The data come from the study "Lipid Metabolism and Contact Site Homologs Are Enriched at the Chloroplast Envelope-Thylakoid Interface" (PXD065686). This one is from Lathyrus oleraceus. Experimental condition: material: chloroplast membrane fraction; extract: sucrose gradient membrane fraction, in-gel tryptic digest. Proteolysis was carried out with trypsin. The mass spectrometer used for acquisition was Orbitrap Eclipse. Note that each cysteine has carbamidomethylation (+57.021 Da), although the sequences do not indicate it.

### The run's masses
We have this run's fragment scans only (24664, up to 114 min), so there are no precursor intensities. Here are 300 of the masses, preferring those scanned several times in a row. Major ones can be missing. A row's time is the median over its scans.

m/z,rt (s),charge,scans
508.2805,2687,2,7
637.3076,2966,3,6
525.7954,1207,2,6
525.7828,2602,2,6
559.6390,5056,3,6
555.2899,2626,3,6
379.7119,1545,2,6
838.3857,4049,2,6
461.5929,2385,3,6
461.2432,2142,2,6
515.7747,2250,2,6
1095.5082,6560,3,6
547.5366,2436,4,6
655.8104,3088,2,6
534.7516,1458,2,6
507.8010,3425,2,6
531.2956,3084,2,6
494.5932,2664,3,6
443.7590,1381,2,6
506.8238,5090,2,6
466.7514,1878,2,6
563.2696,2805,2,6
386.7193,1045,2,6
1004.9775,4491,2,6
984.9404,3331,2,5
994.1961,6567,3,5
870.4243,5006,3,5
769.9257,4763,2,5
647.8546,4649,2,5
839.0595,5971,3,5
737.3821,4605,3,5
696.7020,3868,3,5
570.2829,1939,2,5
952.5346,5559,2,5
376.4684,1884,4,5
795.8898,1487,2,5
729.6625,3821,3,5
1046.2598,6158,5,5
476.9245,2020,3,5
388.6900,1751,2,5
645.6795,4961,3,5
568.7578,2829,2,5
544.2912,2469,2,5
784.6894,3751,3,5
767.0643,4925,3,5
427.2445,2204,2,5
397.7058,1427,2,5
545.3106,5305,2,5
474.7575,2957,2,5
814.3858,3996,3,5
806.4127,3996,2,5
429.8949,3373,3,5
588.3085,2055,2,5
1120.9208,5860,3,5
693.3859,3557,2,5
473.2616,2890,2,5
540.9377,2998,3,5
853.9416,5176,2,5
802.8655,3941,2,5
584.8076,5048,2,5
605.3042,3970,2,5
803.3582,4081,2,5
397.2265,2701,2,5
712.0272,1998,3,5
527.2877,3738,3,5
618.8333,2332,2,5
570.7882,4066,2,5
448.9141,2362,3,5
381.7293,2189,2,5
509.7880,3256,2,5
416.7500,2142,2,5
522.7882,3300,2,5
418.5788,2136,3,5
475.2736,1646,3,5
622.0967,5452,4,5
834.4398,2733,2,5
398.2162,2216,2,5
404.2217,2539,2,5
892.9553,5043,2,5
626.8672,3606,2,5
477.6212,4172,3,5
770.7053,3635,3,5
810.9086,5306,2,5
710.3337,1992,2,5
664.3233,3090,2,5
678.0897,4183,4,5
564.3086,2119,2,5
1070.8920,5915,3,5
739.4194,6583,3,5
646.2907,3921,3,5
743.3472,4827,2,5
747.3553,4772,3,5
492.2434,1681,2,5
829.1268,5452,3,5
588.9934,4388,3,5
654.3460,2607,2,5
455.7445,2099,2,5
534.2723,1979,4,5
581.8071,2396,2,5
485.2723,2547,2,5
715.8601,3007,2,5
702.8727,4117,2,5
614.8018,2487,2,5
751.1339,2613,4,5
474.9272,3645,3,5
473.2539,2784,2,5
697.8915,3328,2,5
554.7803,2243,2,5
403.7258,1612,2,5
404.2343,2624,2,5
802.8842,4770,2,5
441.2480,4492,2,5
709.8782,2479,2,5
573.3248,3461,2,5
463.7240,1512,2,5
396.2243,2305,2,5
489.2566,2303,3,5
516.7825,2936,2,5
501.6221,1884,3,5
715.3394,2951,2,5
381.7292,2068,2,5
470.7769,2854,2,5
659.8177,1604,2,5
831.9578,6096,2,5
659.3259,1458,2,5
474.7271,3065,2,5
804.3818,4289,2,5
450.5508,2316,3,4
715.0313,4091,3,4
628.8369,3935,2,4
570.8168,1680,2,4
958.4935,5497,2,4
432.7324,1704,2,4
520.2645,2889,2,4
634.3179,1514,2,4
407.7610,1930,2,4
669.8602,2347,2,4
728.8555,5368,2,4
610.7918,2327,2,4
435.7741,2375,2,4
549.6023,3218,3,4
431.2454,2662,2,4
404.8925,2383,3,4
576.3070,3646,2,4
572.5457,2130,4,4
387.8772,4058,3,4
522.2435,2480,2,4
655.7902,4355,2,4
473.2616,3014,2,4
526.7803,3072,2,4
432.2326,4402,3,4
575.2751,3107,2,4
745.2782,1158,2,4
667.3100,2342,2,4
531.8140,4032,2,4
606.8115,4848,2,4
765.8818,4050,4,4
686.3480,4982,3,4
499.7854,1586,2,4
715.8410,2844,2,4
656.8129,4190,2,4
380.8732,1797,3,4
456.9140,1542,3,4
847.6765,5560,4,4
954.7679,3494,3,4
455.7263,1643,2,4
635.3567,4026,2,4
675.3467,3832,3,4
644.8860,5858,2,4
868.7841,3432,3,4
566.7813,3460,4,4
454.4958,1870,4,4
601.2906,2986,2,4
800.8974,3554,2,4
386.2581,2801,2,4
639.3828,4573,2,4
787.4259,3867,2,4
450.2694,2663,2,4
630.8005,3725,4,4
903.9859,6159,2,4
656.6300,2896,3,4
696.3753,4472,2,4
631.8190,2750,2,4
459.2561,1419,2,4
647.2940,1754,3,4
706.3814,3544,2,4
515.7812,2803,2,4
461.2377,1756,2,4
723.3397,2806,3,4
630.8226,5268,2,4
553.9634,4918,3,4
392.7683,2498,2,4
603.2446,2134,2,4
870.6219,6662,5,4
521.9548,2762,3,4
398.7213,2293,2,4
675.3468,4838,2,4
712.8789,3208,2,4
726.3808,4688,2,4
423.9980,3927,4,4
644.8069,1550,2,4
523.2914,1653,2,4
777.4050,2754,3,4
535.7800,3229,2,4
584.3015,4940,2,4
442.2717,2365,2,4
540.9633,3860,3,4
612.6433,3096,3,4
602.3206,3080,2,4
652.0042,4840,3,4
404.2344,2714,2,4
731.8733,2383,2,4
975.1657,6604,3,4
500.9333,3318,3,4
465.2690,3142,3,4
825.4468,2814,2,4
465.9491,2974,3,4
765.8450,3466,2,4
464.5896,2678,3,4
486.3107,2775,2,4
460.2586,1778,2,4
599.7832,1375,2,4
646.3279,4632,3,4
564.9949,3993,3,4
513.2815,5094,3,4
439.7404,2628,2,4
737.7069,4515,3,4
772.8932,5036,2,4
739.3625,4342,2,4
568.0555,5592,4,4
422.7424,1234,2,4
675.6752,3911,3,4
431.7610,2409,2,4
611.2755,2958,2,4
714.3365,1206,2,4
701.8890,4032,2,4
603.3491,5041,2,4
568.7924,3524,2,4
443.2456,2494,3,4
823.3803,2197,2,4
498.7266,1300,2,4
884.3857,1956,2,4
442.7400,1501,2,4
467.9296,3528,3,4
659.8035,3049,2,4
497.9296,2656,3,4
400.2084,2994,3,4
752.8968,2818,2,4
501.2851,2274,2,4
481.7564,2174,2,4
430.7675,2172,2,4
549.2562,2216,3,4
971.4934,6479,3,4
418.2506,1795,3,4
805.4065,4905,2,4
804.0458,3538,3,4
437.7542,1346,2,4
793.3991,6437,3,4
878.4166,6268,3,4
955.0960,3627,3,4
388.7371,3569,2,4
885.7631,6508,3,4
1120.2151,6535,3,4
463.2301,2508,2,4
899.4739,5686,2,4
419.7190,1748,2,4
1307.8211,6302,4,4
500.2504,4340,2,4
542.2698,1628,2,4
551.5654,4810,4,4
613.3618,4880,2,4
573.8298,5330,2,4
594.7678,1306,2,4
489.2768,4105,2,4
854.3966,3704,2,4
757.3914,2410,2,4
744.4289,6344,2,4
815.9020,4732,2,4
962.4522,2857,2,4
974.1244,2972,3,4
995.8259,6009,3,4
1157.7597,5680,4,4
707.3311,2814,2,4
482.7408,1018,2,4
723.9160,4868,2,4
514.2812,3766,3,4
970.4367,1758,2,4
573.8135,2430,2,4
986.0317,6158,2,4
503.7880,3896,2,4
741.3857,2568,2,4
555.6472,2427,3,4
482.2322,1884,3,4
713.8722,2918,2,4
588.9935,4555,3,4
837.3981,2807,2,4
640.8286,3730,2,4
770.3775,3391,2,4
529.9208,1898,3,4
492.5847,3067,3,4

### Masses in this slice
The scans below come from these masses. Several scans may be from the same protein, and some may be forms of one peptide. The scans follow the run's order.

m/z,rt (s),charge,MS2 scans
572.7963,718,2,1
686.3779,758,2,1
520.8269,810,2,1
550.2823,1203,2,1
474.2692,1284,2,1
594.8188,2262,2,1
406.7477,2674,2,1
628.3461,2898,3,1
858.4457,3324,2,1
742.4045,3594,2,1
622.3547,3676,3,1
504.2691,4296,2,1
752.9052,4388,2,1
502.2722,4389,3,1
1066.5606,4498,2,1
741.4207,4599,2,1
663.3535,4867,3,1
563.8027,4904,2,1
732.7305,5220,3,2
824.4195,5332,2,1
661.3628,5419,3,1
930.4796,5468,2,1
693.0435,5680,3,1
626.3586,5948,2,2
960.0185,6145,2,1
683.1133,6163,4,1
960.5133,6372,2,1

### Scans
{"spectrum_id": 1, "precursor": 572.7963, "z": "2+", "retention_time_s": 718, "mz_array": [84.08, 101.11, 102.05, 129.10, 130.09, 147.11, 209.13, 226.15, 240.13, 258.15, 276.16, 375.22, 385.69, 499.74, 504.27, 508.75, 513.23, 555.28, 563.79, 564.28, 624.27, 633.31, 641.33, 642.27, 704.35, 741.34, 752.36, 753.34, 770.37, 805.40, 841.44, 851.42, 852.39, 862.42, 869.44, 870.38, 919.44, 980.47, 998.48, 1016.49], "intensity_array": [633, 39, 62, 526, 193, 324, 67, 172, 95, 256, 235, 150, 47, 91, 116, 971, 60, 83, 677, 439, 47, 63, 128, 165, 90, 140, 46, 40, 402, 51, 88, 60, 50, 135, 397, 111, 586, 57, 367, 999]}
Best hit: KPGGTAEEVEK
How sure: confident
Lower-ranked matches: -
Protein: Phosphatidylglycerophosphatase (KIW84_053241, A0A9D5AG22)
Peak assignments: y1 at 147.11; y2 at 276.16; y3 at 375.22; y4 at 504.27; y5 at 633.31; y6 at 704.35; y7 at 805.40; y8 at 862.42; y9 at 919.44; y10 at 1016.49; y10²⁺ at 508.75; b2 at 226.15; b7 at 641.33; b8 at 770.37; b8²⁺ at 385.69; b9 at 869.44; b10 at 998.48; b10²⁺ at 499.74; y1-H2O at 129.10; y1-NH3 at 130.09; y2-H2O at 258.15; b2-NH3 at 209.13; b8-H2O at 752.36; b8-NH3 at 753.34; b9-H2O at 851.42; b10-H2O at 980.47; a1 at 101.11; a9 at 841.44; precursor-H2O²⁺ at 563.79; precursor-NH3²⁺ at 564.28; internal PGGTAE at 513.23; imm K-NH3 at 84.08; imm E at 102.05

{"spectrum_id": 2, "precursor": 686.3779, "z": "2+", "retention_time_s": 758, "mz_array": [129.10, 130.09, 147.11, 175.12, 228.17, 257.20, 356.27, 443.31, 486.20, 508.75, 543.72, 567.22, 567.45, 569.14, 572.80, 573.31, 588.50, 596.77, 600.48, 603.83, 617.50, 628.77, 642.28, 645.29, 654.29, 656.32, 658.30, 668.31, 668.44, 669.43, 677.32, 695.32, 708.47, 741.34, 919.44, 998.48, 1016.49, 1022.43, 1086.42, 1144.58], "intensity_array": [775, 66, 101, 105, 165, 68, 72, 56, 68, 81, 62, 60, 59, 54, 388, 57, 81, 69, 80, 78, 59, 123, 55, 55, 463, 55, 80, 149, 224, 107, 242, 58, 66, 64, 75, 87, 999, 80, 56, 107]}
Relative to scan 1, the neutral mass is about 227.16 Da heavier. The peaks in common include scan 1's y1, y9, y10 and y10²⁺.
Best hit: VKKPGGTAEEVEK
How sure: probable
Lower-ranked matches: -
Protein: Phosphatidylglycerophosphatase (KIW84_053241, A0A9D5AG22)
Peak assignments: y1 at 147.11; y9 at 919.44; y10 at 1016.49; y10²⁺ at 508.75; y11 at 1144.58; y11²⁺ at 572.80; b2 at 228.17; b3 at 356.27; y1-H2O at 129.10; y1-NH3 at 130.09; y10-H2O at 998.48

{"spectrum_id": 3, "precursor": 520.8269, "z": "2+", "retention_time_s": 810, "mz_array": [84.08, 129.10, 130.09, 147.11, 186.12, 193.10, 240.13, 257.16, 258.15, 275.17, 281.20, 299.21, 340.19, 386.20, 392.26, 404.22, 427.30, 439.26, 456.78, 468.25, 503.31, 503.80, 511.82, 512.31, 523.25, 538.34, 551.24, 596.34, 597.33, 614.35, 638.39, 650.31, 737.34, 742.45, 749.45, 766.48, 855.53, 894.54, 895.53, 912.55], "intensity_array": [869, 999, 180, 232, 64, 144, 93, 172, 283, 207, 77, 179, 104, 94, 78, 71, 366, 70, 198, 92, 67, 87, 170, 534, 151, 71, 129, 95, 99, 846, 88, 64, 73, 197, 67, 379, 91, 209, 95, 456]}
Best hit: KGLKPLEQK
How sure: confident
Lower-ranked matches: -
Protein: Phosphatidylglycerophosphatase (KIW84_053241, A0A9D5AG22)
Peak assignments: y1 at 147.11; y2 at 275.17; y3 at 404.22; y5 at 614.35; y6 at 742.45; y7 at 855.53; y8 at 912.55; y8²⁺ at 456.78; b2 at 186.12; b3 at 299.21; b4 at 427.30; b7 at 766.48; b8 at 894.54; y1-H2O at 129.10; y1-NH3 at 130.09; y2-H2O at 257.16; y2-NH3 at 258.15; y3-H2O at 386.20; y5-H2O at 596.34; y5-NH3 at 597.33; y8-NH3 at 895.53; b3-H2O at 281.20; b7-NH3 at 749.45; b8-NH3²⁺ at 439.26; precursor-H2O²⁺ at 511.82; precursor-NH3²⁺ at 512.31; internal PLE at 340.19; internal PLEQ at 468.25; imm K-NH3 at 84.08

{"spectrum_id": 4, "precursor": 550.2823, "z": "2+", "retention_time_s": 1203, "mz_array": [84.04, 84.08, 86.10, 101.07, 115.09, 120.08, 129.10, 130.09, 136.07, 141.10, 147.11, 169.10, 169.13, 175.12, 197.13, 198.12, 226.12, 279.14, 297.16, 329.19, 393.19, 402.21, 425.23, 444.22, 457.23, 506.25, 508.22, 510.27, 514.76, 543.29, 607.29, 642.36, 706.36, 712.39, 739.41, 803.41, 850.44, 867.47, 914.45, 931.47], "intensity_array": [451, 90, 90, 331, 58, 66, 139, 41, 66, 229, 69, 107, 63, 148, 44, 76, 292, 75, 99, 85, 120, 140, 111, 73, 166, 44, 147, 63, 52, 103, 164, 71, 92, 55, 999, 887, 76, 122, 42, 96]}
Best hit: APQPVVDAM(+15.99)R
How sure: confident
Lower-ranked matches: -
Protein: Uncharacterized protein (KIW84_050327, A0A9D5ABX6)
Peak assignments: y1 at 175.12; y3 at 393.19; y4 at 508.22; y5 at 607.29; y6 at 706.36; y7 at 803.41; y7²⁺ at 402.21; y8 at 931.47; y9²⁺ at 514.76; b2 at 169.10; b3 at 297.16; y3-CH4SO at 329.19; y4-CH4SO at 444.22; y5-CH4SO at 543.29; y6-CH4SO at 642.36; y7-CH4SO at 739.41; y8-CH4SO at 867.47; y8-NH3 at 914.45; y8-H2O²⁺ at 457.23; y9-NH3²⁺ at 506.25; b3-H2O at 279.14; a2 at 141.10; internal PV-CO at 169.13; internal PV at 197.13; internal PQ-CO at 198.12; internal PQ at 226.12; imm Q-NH3 at 84.04; imm Q at 101.07

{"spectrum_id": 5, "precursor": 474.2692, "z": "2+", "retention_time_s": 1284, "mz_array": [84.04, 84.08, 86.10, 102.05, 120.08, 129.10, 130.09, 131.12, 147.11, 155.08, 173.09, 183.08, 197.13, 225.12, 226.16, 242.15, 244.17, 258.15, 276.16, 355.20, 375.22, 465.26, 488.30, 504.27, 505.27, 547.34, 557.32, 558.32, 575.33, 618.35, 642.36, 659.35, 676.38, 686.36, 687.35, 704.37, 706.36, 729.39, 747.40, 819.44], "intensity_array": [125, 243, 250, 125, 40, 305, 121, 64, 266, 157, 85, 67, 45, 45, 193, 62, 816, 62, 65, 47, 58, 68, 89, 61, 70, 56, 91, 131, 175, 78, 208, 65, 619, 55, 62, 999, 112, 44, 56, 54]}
Best hit: RLAFSEPK
How sure: confident
Lower-ranked matches: -
Protein: Uroporphyrinogen decarboxylase (KIW84_053866, A0A9D4WWA2)
Peak assignments: y1 at 147.11; y2 at 244.17; b4 at 488.30; b5 at 575.33; b6 at 704.37; y1-H2O at 129.10; y1-NH3 at 130.09; y2-H2O at 226.16; y3-H2O at 355.20; b5-H2O at 557.32; b6-H2O at 686.36; b6-NH3 at 687.35; a5 at 547.34; a6 at 676.38; precursor-H2O²⁺ at 465.26; imm E-H2O at 84.04; imm K-NH3 at 84.08; imm L/I at 86.10; imm E at 102.05; imm F at 120.08

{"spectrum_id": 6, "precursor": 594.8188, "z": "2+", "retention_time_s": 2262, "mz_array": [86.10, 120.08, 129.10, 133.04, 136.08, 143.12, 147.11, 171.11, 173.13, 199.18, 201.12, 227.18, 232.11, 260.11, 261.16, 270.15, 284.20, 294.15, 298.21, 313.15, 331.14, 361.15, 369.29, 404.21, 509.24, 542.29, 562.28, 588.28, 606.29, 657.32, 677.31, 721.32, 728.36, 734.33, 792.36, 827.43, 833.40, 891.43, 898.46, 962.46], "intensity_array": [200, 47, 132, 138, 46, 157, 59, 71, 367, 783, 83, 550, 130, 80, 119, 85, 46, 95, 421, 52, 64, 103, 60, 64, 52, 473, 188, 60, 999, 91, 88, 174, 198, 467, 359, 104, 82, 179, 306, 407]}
Best hit: LLAVADPSQM(+15.99)K
How sure: confident
Lower-ranked matches: -
Protein: Uncharacterized protein (KIW84_050327, A0A9D5ABX6)
Peak assignments: y1 at 147.11; y2 at 294.15; y4 at 509.24; y5 at 606.29; y6 at 721.32; y7 at 792.36; y8 at 891.43; y9 at 962.46; b2 at 227.18; b3 at 298.21; y1-H2O at 129.10; y5-CH4SO at 542.29; y5-H2O at 588.28; y6-CH4SO at 657.32; y7-CH4SO at 728.36; y8-CH4SO at 827.43; y9-CH4SO at 898.46; a2 at 199.18; internal AV-CO at 143.12; internal AV at 171.11; internal LAV at 284.20; internal PSQ at 313.15; imm L/I at 86.10

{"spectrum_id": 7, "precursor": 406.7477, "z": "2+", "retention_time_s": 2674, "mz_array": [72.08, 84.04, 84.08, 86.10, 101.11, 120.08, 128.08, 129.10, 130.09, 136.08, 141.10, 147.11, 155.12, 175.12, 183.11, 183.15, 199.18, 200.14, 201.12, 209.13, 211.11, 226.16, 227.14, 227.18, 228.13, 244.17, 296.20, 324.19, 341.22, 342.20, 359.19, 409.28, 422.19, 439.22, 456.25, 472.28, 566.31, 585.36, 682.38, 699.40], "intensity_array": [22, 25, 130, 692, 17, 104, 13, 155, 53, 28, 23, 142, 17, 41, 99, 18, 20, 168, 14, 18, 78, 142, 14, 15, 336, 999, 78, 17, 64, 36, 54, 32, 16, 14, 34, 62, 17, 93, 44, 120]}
Best hit: INILDPK
How sure: confident
Lower-ranked matches: -
Protein: tryptophan--tRNA ligase (KIW84_050679, A0A9D4WKE3)
Peak assignments: y1 at 147.11; y2 at 244.17; y3 at 359.19; y4 at 472.28; y5 at 585.36; y6 at 699.40; b2 at 228.13; b3 at 341.22; y1-H2O at 129.10; y1-NH3 at 130.09; y2-H2O at 226.16; y2-NH3 at 227.14; y6-NH3 at 682.38; b2-NH3 at 211.11; b3-NH3 at 324.19; a2 at 200.14; internal IL-CO at 199.18; internal IL at 227.18; internal ILD at 342.20; internal NILD at 456.25; imm K-NH3 at 84.08; imm L/I at 86.10; imm K at 101.11

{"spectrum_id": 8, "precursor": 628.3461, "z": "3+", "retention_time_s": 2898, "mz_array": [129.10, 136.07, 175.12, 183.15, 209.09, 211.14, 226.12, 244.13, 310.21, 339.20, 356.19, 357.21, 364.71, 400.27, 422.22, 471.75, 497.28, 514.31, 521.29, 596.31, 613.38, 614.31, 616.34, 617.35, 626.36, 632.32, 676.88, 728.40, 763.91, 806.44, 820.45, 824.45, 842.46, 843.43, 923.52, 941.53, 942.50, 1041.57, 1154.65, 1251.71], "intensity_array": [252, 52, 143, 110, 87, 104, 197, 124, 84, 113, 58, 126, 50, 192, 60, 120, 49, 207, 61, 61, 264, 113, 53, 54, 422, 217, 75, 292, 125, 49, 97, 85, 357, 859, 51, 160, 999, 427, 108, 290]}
Best hit: DKLSSTPLVVDDVNPKR
How sure: confident
Lower-ranked matches: -
Protein: Uncharacterized protein (KIW84_070139, A0A9D4ZU21)
Peak assignments: y1 at 175.12; y3 at 400.27; y4 at 514.31; y5 at 613.38; y6 at 728.40; y6²⁺ at 364.71; y7 at 843.43; y7²⁺ at 422.22; y8 at 942.50; y8²⁺ at 471.75; y9 at 1041.57; y9²⁺ at 521.29; y10 at 1154.65; y11 at 1251.71; y11²⁺ at 626.36; y12²⁺ at 676.88; y14²⁺ at 763.91; y15²⁺ at 820.45; b2 at 244.13; b3 at 357.21; b6 at 632.32; b8 at 842.46; b9 at 941.53; y4-NH3 at 497.28; y11-H2O²⁺ at 617.35; b2-H2O at 226.12; b3-H2O at 339.20; b6-H2O at 614.31; b7-H2O²⁺ at 356.19; b8-H2O at 824.45; b9-H2O at 923.52; internal PL-CO at 183.15; internal PL at 211.14; internal PLV at 310.21

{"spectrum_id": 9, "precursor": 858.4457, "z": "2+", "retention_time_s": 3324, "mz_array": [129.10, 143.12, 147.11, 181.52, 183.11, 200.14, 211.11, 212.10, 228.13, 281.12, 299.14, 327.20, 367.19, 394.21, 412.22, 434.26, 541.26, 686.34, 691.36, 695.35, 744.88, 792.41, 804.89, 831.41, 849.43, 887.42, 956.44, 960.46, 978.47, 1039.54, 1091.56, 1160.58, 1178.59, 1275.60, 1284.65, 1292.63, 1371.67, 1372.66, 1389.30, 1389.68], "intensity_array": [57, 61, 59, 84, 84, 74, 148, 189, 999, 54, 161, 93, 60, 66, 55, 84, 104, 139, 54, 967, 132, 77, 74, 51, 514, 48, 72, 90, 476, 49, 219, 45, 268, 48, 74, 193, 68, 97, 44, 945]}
Best hit: LNVPNSLEGTQETSVK
How sure: confident
Lower-ranked matches: -
Protein: Organelle RRM domain-containing protein 1 (KIW84_064823, A0A9D4WF50)
Peak assignments: y1 at 147.11; y4 at 434.26; y6 at 691.36; y7 at 792.41; y8 at 849.43; y9 at 978.47; y10 at 1091.56; y11 at 1178.59; y12 at 1292.63; y13 at 1389.68; y13²⁺ at 695.35; y14²⁺ at 744.88; b2 at 228.13; b3 at 327.20; y1-H2O at 129.10; y9-H2O at 960.46; y11-H2O at 1160.58; y12-NH3 at 1275.60; y13-H2O at 1371.67; y13-NH3 at 1372.66; y13-H2O²⁺ at 686.34; b2-NH3 at 211.11; a2 at 200.14; internal PN at 212.10; internal PNS-H2O at 281.12; internal PNS at 299.14; internal PNSL at 412.22; internal PNSLE at 541.26

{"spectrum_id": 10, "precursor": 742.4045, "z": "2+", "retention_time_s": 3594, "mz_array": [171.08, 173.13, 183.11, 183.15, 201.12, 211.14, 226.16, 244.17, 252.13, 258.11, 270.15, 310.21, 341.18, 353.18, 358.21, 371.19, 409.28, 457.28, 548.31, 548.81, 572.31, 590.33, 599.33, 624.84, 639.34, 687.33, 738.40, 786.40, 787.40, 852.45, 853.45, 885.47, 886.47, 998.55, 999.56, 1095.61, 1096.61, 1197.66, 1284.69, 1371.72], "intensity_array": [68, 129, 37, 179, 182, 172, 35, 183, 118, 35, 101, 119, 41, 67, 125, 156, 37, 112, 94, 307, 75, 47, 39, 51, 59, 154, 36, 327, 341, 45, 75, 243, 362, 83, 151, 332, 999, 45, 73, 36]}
Best hit: LSSTPLVVDDVNPK
How sure: confident
Lower-ranked matches: -
Protein: Uncharacterized protein (KIW84_070139, A0A9D4ZU21)
Peak assignments: y2 at 244.17; y3 at 358.21; y4 at 457.28; y5 at 572.31; y6 at 687.33; y7 at 786.40; y8 at 885.47; y9 at 998.55; y10 at 1095.61; y10²⁺ at 548.31; b2 at 201.12; y2-H2O at 226.16; y3-NH3 at 341.18; b2-H2O at 183.11; b3-H2O at 270.15; b4-H2O at 371.19; a2 at 173.13; internal PL-CO at 183.15; internal PL at 211.14; internal PLV at 310.21; internal PLVV at 409.28; internal PLVVDD at 639.34

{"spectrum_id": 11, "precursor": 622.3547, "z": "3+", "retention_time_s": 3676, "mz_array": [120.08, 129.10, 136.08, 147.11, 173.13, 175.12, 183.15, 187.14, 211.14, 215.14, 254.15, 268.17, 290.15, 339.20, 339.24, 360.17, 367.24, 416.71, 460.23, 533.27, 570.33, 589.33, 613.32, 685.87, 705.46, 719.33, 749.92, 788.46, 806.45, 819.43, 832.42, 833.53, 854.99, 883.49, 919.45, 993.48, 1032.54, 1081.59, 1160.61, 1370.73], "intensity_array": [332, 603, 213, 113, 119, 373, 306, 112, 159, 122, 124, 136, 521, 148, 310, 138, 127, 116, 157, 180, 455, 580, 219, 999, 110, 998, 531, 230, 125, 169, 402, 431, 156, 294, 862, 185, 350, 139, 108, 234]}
Best hit: VGPLKPLQISLGEKDDR
How sure: confident
Lower-ranked matches: -
Protein: Uncharacterized protein (KIW84_070139, A0A9D4ZU21)
Peak assignments: y1 at 175.12; y2 at 290.15; y4 at 533.27; y6 at 719.33; y6²⁺ at 360.17; y7 at 832.42; y7²⁺ at 416.71; y8 at 919.45; y8²⁺ at 460.23; y9 at 1032.54; y12 at 1370.73; y12²⁺ at 685.87; y13²⁺ at 749.92; y14²⁺ at 806.45; y15²⁺ at 854.99; y15³⁺ at 570.33; y16²⁺ at 883.49; y16³⁺ at 589.33; b3 at 254.15; b4 at 367.24; b7 at 705.46; b8 at 833.53; b15²⁺ at 788.46; a2 at 129.10; a4 at 339.24; internal PL-CO at 183.15; internal PL at 211.14; internal GPL at 268.17; internal PLQ at 339.20

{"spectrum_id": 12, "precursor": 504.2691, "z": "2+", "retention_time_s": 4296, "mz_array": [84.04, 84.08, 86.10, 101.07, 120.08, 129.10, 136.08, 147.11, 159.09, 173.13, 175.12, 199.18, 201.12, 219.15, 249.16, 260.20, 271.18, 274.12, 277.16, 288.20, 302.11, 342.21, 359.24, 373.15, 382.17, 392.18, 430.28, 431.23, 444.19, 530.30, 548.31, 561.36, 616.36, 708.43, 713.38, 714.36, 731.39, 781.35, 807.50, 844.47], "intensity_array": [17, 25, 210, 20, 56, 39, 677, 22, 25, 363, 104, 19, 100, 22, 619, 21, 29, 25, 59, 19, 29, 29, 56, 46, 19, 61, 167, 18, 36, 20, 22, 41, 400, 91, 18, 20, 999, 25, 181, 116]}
Best hit: YIDWAALR
How sure: confident
Lower-ranked matches: -
Protein: Phosphatidylglycerophosphatase (KIW84_053241, A0A9D5AG22)
Peak assignments: y1 at 175.12; y2 at 288.20; y3 at 359.24; y4 at 430.28; y5 at 616.36; y6 at 731.39; y7 at 844.47; b2 at 277.16; b3 at 392.18; y2-NH3 at 271.18; y3-NH3 at 342.21; y6-H2O at 713.38; y6-NH3 at 714.36; a2 at 249.16; internal DW-CO at 274.12; internal DW at 302.11; internal DWA at 373.15; internal DWAA at 444.19; imm L/I at 86.10; imm Y at 136.08; imm W at 159.09

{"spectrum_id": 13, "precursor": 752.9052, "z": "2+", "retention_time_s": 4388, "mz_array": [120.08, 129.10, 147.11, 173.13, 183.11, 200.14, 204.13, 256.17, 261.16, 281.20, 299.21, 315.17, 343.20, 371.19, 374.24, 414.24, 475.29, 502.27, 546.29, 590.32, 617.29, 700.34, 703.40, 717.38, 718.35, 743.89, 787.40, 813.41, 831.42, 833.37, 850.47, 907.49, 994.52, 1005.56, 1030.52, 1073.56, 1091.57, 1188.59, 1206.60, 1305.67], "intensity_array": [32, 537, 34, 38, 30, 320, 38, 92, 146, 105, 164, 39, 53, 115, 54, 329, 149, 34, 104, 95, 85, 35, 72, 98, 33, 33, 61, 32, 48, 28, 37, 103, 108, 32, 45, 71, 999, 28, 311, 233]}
Best hit: AKVDPSGFLDTLGGK
How sure: confident
Lower-ranked matches: -
Protein: Uncharacterized protein (KIW84_070139, A0A9D4ZU21)
Peak assignments: y1 at 147.11; y2 at 204.13; y3 at 261.16; y4 at 374.24; y5 at 475.29; y6 at 590.32; y7 at 703.40; y8 at 850.47; y9 at 907.49; y10 at 994.52; y11 at 1091.57; y11²⁺ at 546.29; y12 at 1206.60; y13 at 1305.67; y14²⁺ at 717.38; b2 at 200.14; b3 at 299.21; b4 at 414.24; b10 at 1030.52; y1-H2O at 129.10; y7-H2O²⁺ at 343.20; y11-H2O at 1073.56; y12-H2O at 1188.59; b2-NH3 at 183.11; b3-H2O at 281.20; precursor-H2O²⁺ at 743.89; internal PSGFL at 502.27; internal PSGFLD at 617.29; imm F at 120.08

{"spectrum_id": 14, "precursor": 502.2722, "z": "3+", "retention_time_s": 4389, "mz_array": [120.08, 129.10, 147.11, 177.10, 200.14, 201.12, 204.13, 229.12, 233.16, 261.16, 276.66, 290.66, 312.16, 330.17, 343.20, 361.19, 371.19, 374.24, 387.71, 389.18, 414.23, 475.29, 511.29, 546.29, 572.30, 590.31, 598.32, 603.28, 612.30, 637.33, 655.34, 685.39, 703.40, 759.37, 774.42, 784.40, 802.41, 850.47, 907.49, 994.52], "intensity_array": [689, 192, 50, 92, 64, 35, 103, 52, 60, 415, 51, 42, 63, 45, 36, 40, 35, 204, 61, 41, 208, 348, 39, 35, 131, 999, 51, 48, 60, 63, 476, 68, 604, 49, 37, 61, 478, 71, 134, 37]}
Same neutral mass as scan 13, in a different charge state and at about the same time. Shared peaks include scan 13's y4, y5, y6, y7, y8, y9, y10 and y11²⁺.
Best hit: AKVDPSGFLDTLGGK
How sure: confident
Lower-ranked matches: -
Protein: Uncharacterized protein (KIW84_070139, A0A9D4ZU21)
Peak assignments: y1 at 147.11; y2 at 204.13; y3 at 261.16; y4 at 374.24; y5 at 475.29; y6 at 590.31; y7 at 703.40; y8 at 850.47; y9 at 907.49; y10 at 994.52; y11²⁺ at 546.29; b2 at 200.14; b4 at 414.23; b5 at 511.29; b6 at 598.32; b7 at 655.34; b8 at 802.41; y1-H2O at 129.10; y6-H2O at 572.30; y7-H2O at 685.39; y7-H2O²⁺ at 343.20; b6-H2O²⁺ at 290.66; b7-H2O at 637.33; b8-H2O at 784.40; a8 at 774.42; internal LD-CO at 201.12; internal LD at 229.12; internal VDP at 312.16; internal LDT at 330.17; internal PSGF at 389.18; imm F at 120.08

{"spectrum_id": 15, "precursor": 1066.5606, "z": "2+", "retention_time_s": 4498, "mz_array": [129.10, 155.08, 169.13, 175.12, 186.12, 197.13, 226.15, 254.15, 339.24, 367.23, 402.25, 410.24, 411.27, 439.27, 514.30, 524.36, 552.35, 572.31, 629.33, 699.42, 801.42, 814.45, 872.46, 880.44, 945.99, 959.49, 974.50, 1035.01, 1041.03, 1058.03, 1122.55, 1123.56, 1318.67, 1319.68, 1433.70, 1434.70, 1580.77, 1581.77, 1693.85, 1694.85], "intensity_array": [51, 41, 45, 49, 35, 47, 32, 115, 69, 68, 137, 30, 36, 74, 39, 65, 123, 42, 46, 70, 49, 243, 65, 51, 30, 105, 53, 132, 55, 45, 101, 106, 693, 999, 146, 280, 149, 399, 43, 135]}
Best hit: GKGPVIFDPVYSAGQVDQVR
How sure: confident
Lower-ranked matches: -
Protein: Uroporphyrinogen decarboxylase (KIW84_053866, A0A9D4WWA2)
Peak assignments: y1 at 175.12; y3 at 402.25; y7 at 801.42; y8 at 872.46; y9 at 959.49; y10 at 1122.55; y12 at 1318.67; y13 at 1433.70; y14 at 1580.77; y15 at 1693.85; b2 at 186.12; b5 at 439.27; b6 at 552.35; b7 at 699.42; b8 at 814.45; a5 at 411.27; a6 at 524.36; internal GP at 155.08; internal PV-CO at 169.13; internal PV at 197.13; internal GPV at 254.15; internal GPVI at 367.23; internal PVIFD at 572.31; y10 13C at 1123.56; y12 13C at 1319.68

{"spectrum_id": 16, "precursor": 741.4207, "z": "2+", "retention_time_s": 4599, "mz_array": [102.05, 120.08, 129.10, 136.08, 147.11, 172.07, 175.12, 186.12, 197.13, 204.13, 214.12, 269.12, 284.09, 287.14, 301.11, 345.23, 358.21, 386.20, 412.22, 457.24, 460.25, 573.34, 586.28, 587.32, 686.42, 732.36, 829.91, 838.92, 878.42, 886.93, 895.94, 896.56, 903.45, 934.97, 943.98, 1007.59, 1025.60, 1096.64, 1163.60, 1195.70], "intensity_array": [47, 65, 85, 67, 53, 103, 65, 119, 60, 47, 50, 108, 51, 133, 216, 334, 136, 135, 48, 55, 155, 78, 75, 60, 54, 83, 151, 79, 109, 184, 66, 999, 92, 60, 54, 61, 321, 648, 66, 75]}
Best hit: ATNVAEPLLLN(+0.98)AVR
How sure: confident
Lower-ranked matches: -
Protein: Uroporphyrinogen decarboxylase (KIW84_053866, A0A9D4WWA2)
Peak assignments: y1 at 175.12; y3 at 345.23; y4 at 460.25; y5 at 573.34; y6 at 686.42; y8 at 896.56; y9 at 1025.60; y10 at 1096.64; y11 at 1195.70; b3 at 287.14; b4 at 386.20; b5 at 457.24; b6 at 586.28; y9-H2O at 1007.59; b3-H2O at 269.12; a4 at 358.21; internal NV-CO at 186.12; internal NV at 214.12; imm E at 102.05

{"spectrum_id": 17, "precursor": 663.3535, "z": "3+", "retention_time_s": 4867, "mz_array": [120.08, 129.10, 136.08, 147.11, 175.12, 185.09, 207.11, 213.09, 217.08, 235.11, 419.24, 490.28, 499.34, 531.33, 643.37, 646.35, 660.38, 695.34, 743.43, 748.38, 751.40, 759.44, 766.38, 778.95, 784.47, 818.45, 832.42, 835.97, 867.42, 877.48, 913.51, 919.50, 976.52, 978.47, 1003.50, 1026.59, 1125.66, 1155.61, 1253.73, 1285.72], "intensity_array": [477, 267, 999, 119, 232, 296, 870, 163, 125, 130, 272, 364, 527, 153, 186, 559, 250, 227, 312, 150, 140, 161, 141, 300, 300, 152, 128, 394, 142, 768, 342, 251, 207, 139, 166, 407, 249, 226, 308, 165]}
Best hit: AYGSDQIQVLEGLDPVRK
How sure: probable
Lower-ranked matches: -
Protein: DNA gyrase subunit B (KIW84_032669, A0A9D4XYK5)
Peak assignments: y1 at 147.11; y4 at 499.34; y7 at 784.47; y8 at 913.51; y9 at 1026.59; y10 at 1125.66; y11 at 1253.73; y16²⁺ at 877.48; b2 at 235.11; y1-H2O at 129.10; a2 at 207.11; internal DP-CO at 185.09; internal DP at 213.09; imm Y at 136.08

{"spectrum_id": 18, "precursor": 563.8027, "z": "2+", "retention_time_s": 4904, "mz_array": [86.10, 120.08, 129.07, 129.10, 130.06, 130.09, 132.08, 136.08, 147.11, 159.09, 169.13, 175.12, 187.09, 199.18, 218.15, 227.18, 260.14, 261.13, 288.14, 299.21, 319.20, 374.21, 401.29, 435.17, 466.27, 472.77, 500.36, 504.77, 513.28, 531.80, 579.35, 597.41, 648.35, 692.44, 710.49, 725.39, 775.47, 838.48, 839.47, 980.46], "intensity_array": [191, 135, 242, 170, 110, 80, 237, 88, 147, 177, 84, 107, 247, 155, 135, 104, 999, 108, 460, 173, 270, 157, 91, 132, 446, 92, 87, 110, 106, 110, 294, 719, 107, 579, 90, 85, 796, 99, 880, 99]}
Best hit: TWM(+15.99)LIFTAK
How sure: confident
Lower-ranked matches: -
Protein: Uncharacterized protein (KIW84_070139, A0A9D4ZU21)
Peak assignments: y1 at 147.11; y2 at 218.15; y3 at 319.20; y4 at 466.27; y5 at 579.35; y6 at 692.44; y7 at 839.47; y8²⁺ at 513.28; b2 at 288.14; b3 at 435.17; y1-H2O at 129.10; y1-NH3 at 130.09; y7-CH4SO at 775.47; y8-NH3²⁺ at 504.77; a2 at 260.14; precursor-CH4SO²⁺ at 531.80; internal LI-CO at 199.18; internal LI at 227.18; internal M(+15.99)L at 261.13; internal M(+15.99)LI at 374.21; imm L/I at 86.10; imm F at 120.08; imm W at 159.09

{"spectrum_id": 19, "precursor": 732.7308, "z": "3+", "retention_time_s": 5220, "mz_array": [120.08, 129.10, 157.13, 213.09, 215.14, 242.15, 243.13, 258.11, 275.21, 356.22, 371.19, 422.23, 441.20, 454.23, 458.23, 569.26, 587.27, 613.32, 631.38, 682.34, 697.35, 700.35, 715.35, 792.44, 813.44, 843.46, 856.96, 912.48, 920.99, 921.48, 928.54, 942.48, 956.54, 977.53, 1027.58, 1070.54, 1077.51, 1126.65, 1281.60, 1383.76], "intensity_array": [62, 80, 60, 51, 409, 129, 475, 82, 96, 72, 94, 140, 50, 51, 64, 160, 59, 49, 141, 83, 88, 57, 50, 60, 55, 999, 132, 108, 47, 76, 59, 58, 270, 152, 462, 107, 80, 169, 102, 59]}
Best hit: LELQESLEQVALPDLQDKK
How sure: confident
Lower-ranked matches: -
Protein: Uncharacterized protein (KIW84_050327, A0A9D5ABX6)
Peak assignments: y2 at 275.21; y5 at 631.38; y7 at 843.46; y7²⁺ at 422.23; y8 at 956.54; y9 at 1027.58; y10 at 1126.65; y12 at 1383.76; y14²⁺ at 792.44; y15²⁺ at 856.96; y16²⁺ at 920.99; y17²⁺ at 977.53; b2 at 243.13; b3 at 356.22; b5 at 613.32; b6 at 700.35; b7 at 813.44; b8 at 942.48; b9 at 1070.54; y1-H2O at 129.10; y16-NH3²⁺ at 912.48; b6-H2O at 682.34; a2 at 215.14; internal PD at 213.09; internal LQ at 242.15; internal QE at 258.11; internal ELQ at 371.19; internal PDLQ at 454.23; internal LQES at 458.23; internal PDLQD at 569.26; internal PDLQDK at 697.35; y16²⁺ 13C at 921.48

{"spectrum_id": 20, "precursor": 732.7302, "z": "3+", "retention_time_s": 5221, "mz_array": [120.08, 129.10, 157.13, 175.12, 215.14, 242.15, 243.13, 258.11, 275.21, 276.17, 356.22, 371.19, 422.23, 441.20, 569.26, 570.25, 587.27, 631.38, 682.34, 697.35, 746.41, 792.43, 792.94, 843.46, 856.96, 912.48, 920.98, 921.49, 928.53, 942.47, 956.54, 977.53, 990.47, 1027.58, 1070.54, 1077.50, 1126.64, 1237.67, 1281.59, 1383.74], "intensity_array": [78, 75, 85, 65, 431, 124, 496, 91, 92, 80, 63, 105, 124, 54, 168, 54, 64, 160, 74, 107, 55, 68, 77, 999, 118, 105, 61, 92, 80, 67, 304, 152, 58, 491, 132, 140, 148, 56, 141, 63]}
Same precursor as scan 19 and at about the same time. The peaks in common include scan 19's y8, y9, y10, y12, y14²⁺, y15²⁺, y16²⁺ and y17²⁺.
Best hit: LELQESLEQVALPDLQDKK
How sure: confident
Lower-ranked matches: -
Protein: Uncharacterized protein (KIW84_050327, A0A9D5ABX6)
Peak assignments: y2 at 275.21; y5 at 631.38; y6 at 746.41; y7 at 843.46; y7²⁺ at 422.23; y8 at 956.54; y9 at 1027.58; y10 at 1126.64; y12 at 1383.74; y14²⁺ at 792.43; y15²⁺ at 856.96; y16²⁺ at 920.98; y17²⁺ at 977.53; b2 at 243.13; b3 at 356.22; b8 at 942.47; b9 at 1070.54; y1-H2O at 129.10; y11-NH3 at 1237.67; y16-NH3²⁺ at 912.48; b6-H2O at 682.34; a2 at 215.14; internal LQ at 242.15; internal QE at 258.11; internal ELQ at 371.19; internal PDLQD at 569.26; internal PDLQDK at 697.35; y14²⁺ 13C at 792.94; y16²⁺ 13C at 921.49

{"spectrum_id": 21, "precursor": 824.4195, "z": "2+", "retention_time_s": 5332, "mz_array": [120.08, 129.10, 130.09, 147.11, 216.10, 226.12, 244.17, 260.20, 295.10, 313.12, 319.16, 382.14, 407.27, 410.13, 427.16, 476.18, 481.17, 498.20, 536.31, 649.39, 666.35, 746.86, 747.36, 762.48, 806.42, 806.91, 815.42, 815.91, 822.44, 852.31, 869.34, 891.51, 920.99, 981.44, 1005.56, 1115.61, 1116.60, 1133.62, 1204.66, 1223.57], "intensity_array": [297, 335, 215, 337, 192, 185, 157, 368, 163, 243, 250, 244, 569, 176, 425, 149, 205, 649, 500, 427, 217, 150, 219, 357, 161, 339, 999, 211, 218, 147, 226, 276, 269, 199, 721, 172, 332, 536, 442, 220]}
Best hit: QSNNAQNELLEFLK
How sure: confident
Lower-ranked matches: -
Protein: Uncharacterized protein (KIW84_050327, A0A9D5ABX6)
Peak assignments: y1 at 147.11; y2 at 260.20; y3 at 407.27; y4 at 536.31; y5 at 649.39; y6 at 762.48; y7 at 891.51; y8 at 1005.56; y9 at 1133.62; y10 at 1204.66; b2 at 216.10; y1-H2O at 129.10; y1-NH3 at 130.09; y9-H2O at 1115.61; y9-NH3 at 1116.60; b3-NH3 at 313.12; b4-NH3 at 427.16; b5-NH3 at 498.20; b8-NH3 at 869.34; b9-H2O at 981.44; b11-H2O at 1223.57; precursor-H2O²⁺ at 815.42; precursor-NH3²⁺ at 815.91; imm F at 120.08

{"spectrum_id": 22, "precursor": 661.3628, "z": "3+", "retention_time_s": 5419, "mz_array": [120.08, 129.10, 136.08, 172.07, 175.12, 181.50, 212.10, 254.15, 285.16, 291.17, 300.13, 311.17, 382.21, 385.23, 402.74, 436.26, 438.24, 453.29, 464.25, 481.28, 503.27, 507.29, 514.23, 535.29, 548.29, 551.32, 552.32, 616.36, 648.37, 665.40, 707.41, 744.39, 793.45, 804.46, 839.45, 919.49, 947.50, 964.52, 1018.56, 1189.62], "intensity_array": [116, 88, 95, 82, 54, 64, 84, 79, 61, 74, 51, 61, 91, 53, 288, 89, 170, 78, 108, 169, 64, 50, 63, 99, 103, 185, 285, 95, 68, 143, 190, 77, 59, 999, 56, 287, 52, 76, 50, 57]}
Best hit: LGPNVAIQGNVDPGVLFGSK
How sure: confident
Lower-ranked matches: -
Protein: Uroporphyrinogen decarboxylase (KIW84_053866, A0A9D4WWA2)
Peak assignments: y3 at 291.17; y4 at 438.24; y5 at 551.32; y7 at 707.41; y8 at 804.46; y8²⁺ at 402.74; y9 at 919.49; y10 at 1018.56; y12 at 1189.62; b4 at 382.21; b5 at 481.28; b6 at 552.32; b7 at 665.40; b8 at 793.45; b10 at 964.52; y1-H2O at 129.10; b5-NH3 at 464.25; b6-NH3 at 535.29; b7-NH3 at 648.37; b10-NH3 at 947.50; a5 at 453.29; internal GN at 172.07; internal PN at 212.10; internal PGV at 254.15; internal NVA at 285.16; internal QGN at 300.13; internal PNV at 311.17; imm F at 120.08

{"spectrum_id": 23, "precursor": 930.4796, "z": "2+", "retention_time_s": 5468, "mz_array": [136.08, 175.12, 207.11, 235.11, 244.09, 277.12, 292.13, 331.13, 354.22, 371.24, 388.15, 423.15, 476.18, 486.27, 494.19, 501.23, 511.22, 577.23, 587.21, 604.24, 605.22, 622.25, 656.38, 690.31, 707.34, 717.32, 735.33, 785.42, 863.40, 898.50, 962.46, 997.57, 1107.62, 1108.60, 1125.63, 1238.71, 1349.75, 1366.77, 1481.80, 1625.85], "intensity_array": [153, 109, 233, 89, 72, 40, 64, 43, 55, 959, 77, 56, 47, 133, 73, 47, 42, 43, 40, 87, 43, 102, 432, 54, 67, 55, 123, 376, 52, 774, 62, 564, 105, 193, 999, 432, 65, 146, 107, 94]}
Compared with scan 17, this peptide measures about 128.09 Da lighter. Shared peaks include that scan's b2. Moved by the same mass: that scan's y4 to 371.24 (y3 here), y7 to 656.38 (y6 here), y8 to 785.42 (y7 here), y9 to 898.50 (y8 here), y10 to 997.57 (y9 here).
Best hit: AYGSDQIQVLEGLDPVR
How sure: confident
Lower-ranked matches: -
Protein: DNA gyrase subunit B (KIW84_032669, A0A9D4XYK5)
Peak assignments: y1 at 175.12; y3 at 371.24; y4 at 486.27; y6 at 656.38; y7 at 785.42; y8 at 898.50; y9 at 997.57; y10 at 1125.63; y11 at 1238.71; y12 at 1366.77; y13 at 1481.80; y15 at 1625.85; b2 at 235.11; b3 at 292.13; b5 at 494.19; b6 at 622.25; b7 at 735.33; b8 at 863.40; b9 at 962.46; y3-NH3 at 354.22; y10-H2O at 1107.62; y10-NH3 at 1108.60; y12-NH3 at 1349.75; b5-H2O at 476.18; b6-H2O at 604.24; b6-NH3 at 605.22; b7-H2O at 717.32; a2 at 207.11; a7 at 707.34; internal DQ at 244.09; internal SDQ at 331.13; internal GSDQ at 388.15; internal YGSD at 423.15; imm Y at 136.08

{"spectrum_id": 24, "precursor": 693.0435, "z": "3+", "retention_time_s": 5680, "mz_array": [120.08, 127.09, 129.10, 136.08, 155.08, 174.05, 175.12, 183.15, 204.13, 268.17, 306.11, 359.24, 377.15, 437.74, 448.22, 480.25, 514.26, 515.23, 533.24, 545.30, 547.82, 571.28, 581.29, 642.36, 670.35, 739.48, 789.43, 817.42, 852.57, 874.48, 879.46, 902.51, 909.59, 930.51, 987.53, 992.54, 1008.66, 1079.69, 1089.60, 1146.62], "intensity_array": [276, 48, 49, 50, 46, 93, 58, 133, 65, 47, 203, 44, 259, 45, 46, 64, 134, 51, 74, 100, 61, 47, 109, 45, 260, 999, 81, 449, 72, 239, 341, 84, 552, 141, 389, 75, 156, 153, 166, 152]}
Best hit: RIEN(+0.98)GVFLGPIGQLTFEGK picked at isotope +1
How sure: probable
Lower-ranked matches: -
Protein: Uncharacterized protein (KIW84_070139, A0A9D4ZU21)
Peak assignments: y2 at 204.13; y4 at 480.25; y5 at 581.29; y8 at 879.46; y9 at 992.54; y10 at 1089.60; y10²⁺ at 545.30; y11 at 1146.62; b4 at 514.26; b5 at 571.28; b6 at 670.35; b7 at 817.42; b8 at 930.51; b9 at 987.53; y1-H2O at 129.10; b2-NH3²⁺ at 127.09; a6 at 642.36; a7 at 789.43; a8 at 902.51; internal GP at 155.08; internal LGP at 268.17; imm F at 120.08

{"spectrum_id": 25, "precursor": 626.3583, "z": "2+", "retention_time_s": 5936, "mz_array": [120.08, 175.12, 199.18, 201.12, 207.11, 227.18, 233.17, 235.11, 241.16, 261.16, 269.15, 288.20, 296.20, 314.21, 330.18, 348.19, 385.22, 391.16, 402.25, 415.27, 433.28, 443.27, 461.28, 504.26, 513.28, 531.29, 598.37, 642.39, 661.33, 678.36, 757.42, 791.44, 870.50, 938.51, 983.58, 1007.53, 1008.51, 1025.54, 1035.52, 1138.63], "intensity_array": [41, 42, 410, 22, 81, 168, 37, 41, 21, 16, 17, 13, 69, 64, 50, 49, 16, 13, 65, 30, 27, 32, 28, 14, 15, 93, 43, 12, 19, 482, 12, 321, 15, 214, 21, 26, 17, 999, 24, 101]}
Best hit: ILSFIFENLR
How sure: confident
Lower-ranked matches: -
Protein: Uncharacterized protein (KIW84_070139, A0A9D4ZU21)
Peak assignments: y1 at 175.12; y2 at 288.20; y3 at 402.25; y4 at 531.29; y5 at 678.36; y6 at 791.44; y7 at 938.51; y8 at 1025.54; y8²⁺ at 513.28; y9 at 1138.63; b2 at 227.18; b3 at 314.21; b4 at 461.28; y3-NH3 at 385.22; y5-NH3 at 661.33; y8-H2O at 1007.53; y8-NH3 at 1008.51; b3-H2O at 296.20; b4-H2O at 443.27; a2 at 199.18; a4 at 433.28; internal LS at 201.12; internal SF-CO at 207.11; internal FI-CO at 233.17; internal SF at 235.11; internal FI at 261.16; internal LSF-H2O at 330.18; internal LSF at 348.19; internal FEN at 391.16; imm F at 120.08

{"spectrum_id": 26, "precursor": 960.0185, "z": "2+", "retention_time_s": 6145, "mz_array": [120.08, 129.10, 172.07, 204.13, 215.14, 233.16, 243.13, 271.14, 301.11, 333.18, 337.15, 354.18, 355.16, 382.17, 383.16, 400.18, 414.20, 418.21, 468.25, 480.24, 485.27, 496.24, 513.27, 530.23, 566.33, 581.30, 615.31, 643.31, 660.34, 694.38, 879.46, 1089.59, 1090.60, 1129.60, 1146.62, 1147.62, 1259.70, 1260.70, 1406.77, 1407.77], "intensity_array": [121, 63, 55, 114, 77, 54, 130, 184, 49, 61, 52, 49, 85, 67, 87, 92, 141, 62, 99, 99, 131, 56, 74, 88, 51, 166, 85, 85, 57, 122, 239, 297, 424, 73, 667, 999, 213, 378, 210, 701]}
Best hit: IENGVFLGPIGQLTFEGK
How sure: confident
Lower-ranked matches: -
Protein: Uncharacterized protein (KIW84_070139, A0A9D4ZU21)
Peak assignments: y2 at 204.13; y3 at 333.18; y4 at 480.24; y5 at 581.30; y6 at 694.38; y8 at 879.46; y10 at 1089.59; y11 at 1146.62; y12 at 1259.70; y13 at 1406.77; b2 at 243.13; b4 at 414.20; b5 at 513.27; b6 at 660.34; y1-H2O at 129.10; b5-NH3 at 496.24; b6-NH3 at 643.31; a2 at 215.14; a5 at 485.27; internal NG at 172.07; internal NGV at 271.14; internal ENG at 301.11; internal ENGV at 400.18; internal NGVF at 418.21; imm F at 120.08

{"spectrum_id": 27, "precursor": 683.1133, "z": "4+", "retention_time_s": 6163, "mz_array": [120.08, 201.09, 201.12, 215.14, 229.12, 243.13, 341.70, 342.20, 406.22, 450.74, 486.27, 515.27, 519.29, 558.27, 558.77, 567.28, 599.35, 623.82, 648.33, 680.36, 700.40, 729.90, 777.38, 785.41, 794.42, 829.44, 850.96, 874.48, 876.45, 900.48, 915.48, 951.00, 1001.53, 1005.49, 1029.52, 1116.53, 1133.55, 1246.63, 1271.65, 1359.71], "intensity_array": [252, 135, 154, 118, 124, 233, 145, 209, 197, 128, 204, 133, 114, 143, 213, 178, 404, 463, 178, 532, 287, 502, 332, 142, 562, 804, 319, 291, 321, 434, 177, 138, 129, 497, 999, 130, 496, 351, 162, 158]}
Best hit: RLESLTEAELEVLLQEVEEEKSR
How sure: confident
Lower-ranked matches: -
Protein: Uncharacterized protein (KIW84_070030, A0A9D4ZRL5)
Peak assignments: y4 at 519.29; y5 at 648.33; y6 at 777.38; y7 at 876.45; y8 at 1005.49; y9 at 1133.55; y9²⁺ at 567.28; y10 at 1246.63; y10²⁺ at 623.82; y11 at 1359.71; y11²⁺ at 680.36; y12²⁺ at 729.90; y13²⁺ at 794.42; y14²⁺ at 850.96; y15²⁺ at 915.48; y16²⁺ at 951.00; b4 at 486.27; b5 at 599.35; b6 at 700.40; b7 at 829.44; b8 at 900.48; b8²⁺ at 450.74; b9 at 1029.52; b9²⁺ at 515.27; b11 at 1271.65; y9-NH3 at 1116.53; y9-H2O²⁺ at 558.27; y9-NH3²⁺ at 558.77; y13-H2O²⁺ at 785.41; b6-H2O²⁺ at 341.70; b7-H2O²⁺ at 406.22; a9 at 1001.53; internal EA at 201.09; internal SL at 201.12; internal LT at 215.14; internal EV at 229.12; internal LE at 243.13; internal LEV at 342.20

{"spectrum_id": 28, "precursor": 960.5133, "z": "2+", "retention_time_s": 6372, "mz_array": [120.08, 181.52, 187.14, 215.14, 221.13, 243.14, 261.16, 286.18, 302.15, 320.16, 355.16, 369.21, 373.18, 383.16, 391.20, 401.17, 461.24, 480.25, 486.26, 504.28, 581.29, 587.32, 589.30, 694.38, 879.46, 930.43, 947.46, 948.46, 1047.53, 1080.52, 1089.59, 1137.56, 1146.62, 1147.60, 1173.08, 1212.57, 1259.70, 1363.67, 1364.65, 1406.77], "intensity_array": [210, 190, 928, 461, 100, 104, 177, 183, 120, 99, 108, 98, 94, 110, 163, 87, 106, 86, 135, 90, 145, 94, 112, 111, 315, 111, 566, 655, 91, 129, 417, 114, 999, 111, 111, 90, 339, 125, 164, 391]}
Compared with scan 26, this peptide measures about 0.99 Da heavier. The peaks in common include that scan's y4, y5, y6, y8, y10, y11, y12 and y13.
Best hit: IEN(+0.98)GVFLGPIGQLTFEGK
How sure: probable
Lower-ranked matches: -
Protein: Uncharacterized protein (KIW84_070139, A0A9D4ZU21)
Peak assignments: y4 at 480.25; y5 at 581.29; y6 at 694.38; y8 at 879.46; y10 at 1089.59; y11 at 1146.62; y12 at 1259.70; y13 at 1406.77; b2 at 243.14; a2 at 215.14; internal EN(+0.98)GV at 401.17; imm F at 120.08

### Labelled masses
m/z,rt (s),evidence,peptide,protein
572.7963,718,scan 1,KPGGTAEEVEK,Phosphatidylglycerophosphatase (A0A9D5AG22)
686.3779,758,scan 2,VKKPGGTAEEVEK,Phosphatidylglycerophosphatase (A0A9D5AG22)
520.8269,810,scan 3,KGLKPLEQK,Phosphatidylglycerophosphatase (A0A9D5AG22)
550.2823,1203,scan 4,APQPVVDAM(+15.99)R,Uncharacterized protein (A0A9D5ABX6)
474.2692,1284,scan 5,RLAFSEPK,Uroporphyrinogen decarboxylase (A0A9D4WWA2)
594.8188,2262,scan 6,LLAVADPSQM(+15.99)K,Uncharacterized protein (A0A9D5ABX6)
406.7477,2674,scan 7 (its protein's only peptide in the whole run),INILDPK,tryptophan--tRNA ligase (A0A9D4WKE3) (rests on one peptide)
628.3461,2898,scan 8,DKLSSTPLVVDDVNPKR,Uncharacterized protein (A0A9D4ZU21)
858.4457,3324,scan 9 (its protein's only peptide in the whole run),LNVPNSLEGTQETSVK,Organelle RRM domain-containing protein 1 (A0A9D4WF50) (rests on one peptide)
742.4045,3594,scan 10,LSSTPLVVDDVNPK,Uncharacterized protein (A0A9D4ZU21)
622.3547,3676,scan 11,VGPLKPLQISLGEKDDR,Uncharacterized protein (A0A9D4ZU21)
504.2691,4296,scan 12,YIDWAALR,Phosphatidylglycerophosphatase (A0A9D5AG22)
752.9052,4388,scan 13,AKVDPSGFLDTLGGK,Uncharacterized protein (A0A9D4ZU21)
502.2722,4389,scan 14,AKVDPSGFLDTLGGK,Uncharacterized protein (A0A9D4ZU21)
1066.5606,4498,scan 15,GKGPVIFDPVYSAGQVDQVR,Uroporphyrinogen decarboxylase (A0A9D4WWA2)
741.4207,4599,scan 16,ATNVAEPLLLN(+0.98)AVR,Uroporphyrinogen decarboxylase (A0A9D4WWA2)
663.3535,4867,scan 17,AYGSDQIQVLEGLDPVRK,DNA gyrase subunit B (A0A9D4XYK5)
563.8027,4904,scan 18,TWM(+15.99)LIFTAK,Uncharacterized protein (A0A9D4ZU21)
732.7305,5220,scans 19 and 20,LELQESLEQVALPDLQDKK,Uncharacterized protein (A0A9D5ABX6)
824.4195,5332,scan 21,QSNNAQNELLEFLK,Uncharacterized protein (A0A9D5ABX6)
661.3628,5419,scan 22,LGPNVAIQGNVDPGVLFGSK,Uroporphyrinogen decarboxylase (A0A9D4WWA2)
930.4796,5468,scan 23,AYGSDQIQVLEGLDPVR,DNA gyrase subunit B (A0A9D4XYK5)
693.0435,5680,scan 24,RIEN(+0.98)GVFLGPIGQLTFEGK picked at isotope +1,Uncharacterized protein (A0A9D4ZU21)
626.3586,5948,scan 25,ILSFIFENLR,Uncharacterized protein (A0A9D4ZU21)
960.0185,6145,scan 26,IENGVFLGPIGQLTFEGK,Uncharacterized protein (A0A9D4ZU21)
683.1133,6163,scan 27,RLESLTEAELEVLLQEVEEEKSR,Uncharacterized protein (A0A9D4ZRL5)
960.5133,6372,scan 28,IEN(+0.98)GVFLGPIGQLTFEGK,Uncharacterized protein (A0A9D4ZU21)

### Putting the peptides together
- Scans 1, 2, 3 and 12: 4 peptides of Phosphatidylglycerophosphatase (KIW84_053241, A0A9D5AG22). These scans cover residues 175-182, 259-271 and 333-341 of its 355 residues.
- Scans 4, 6, 19, 20 and 21: 4 peptides of Uncharacterized protein (KIW84_050327, A0A9D5ABX6). These scans cover residues 109-118, 165-183, 235-248 and 277-287 of its 340 residues.
- Scans 5, 15, 16 and 22: 4 peptides of Uroporphyrinogen decarboxylase (KIW84_053866, A0A9D4WWA2). These scans cover residues 39-52, 132-151, 207-214 and 318-337 of its 385 residues.
- Scans 8, 10, 11, 13, 14, 18, 24, 25, 26 and 28: 8 peptides of Uncharacterized protein (KIW84_070139, A0A9D4ZU21). These scans cover residues 61-77, 110-124, 130-138, 161-179, 186-195 and 198-214 of its 253 residues.
- Scans 17 and 23: 2 peptides of DNA gyrase subunit B (KIW84_032669, A0A9D4XYK5). These scans cover residues 91-108 of its 733 residues.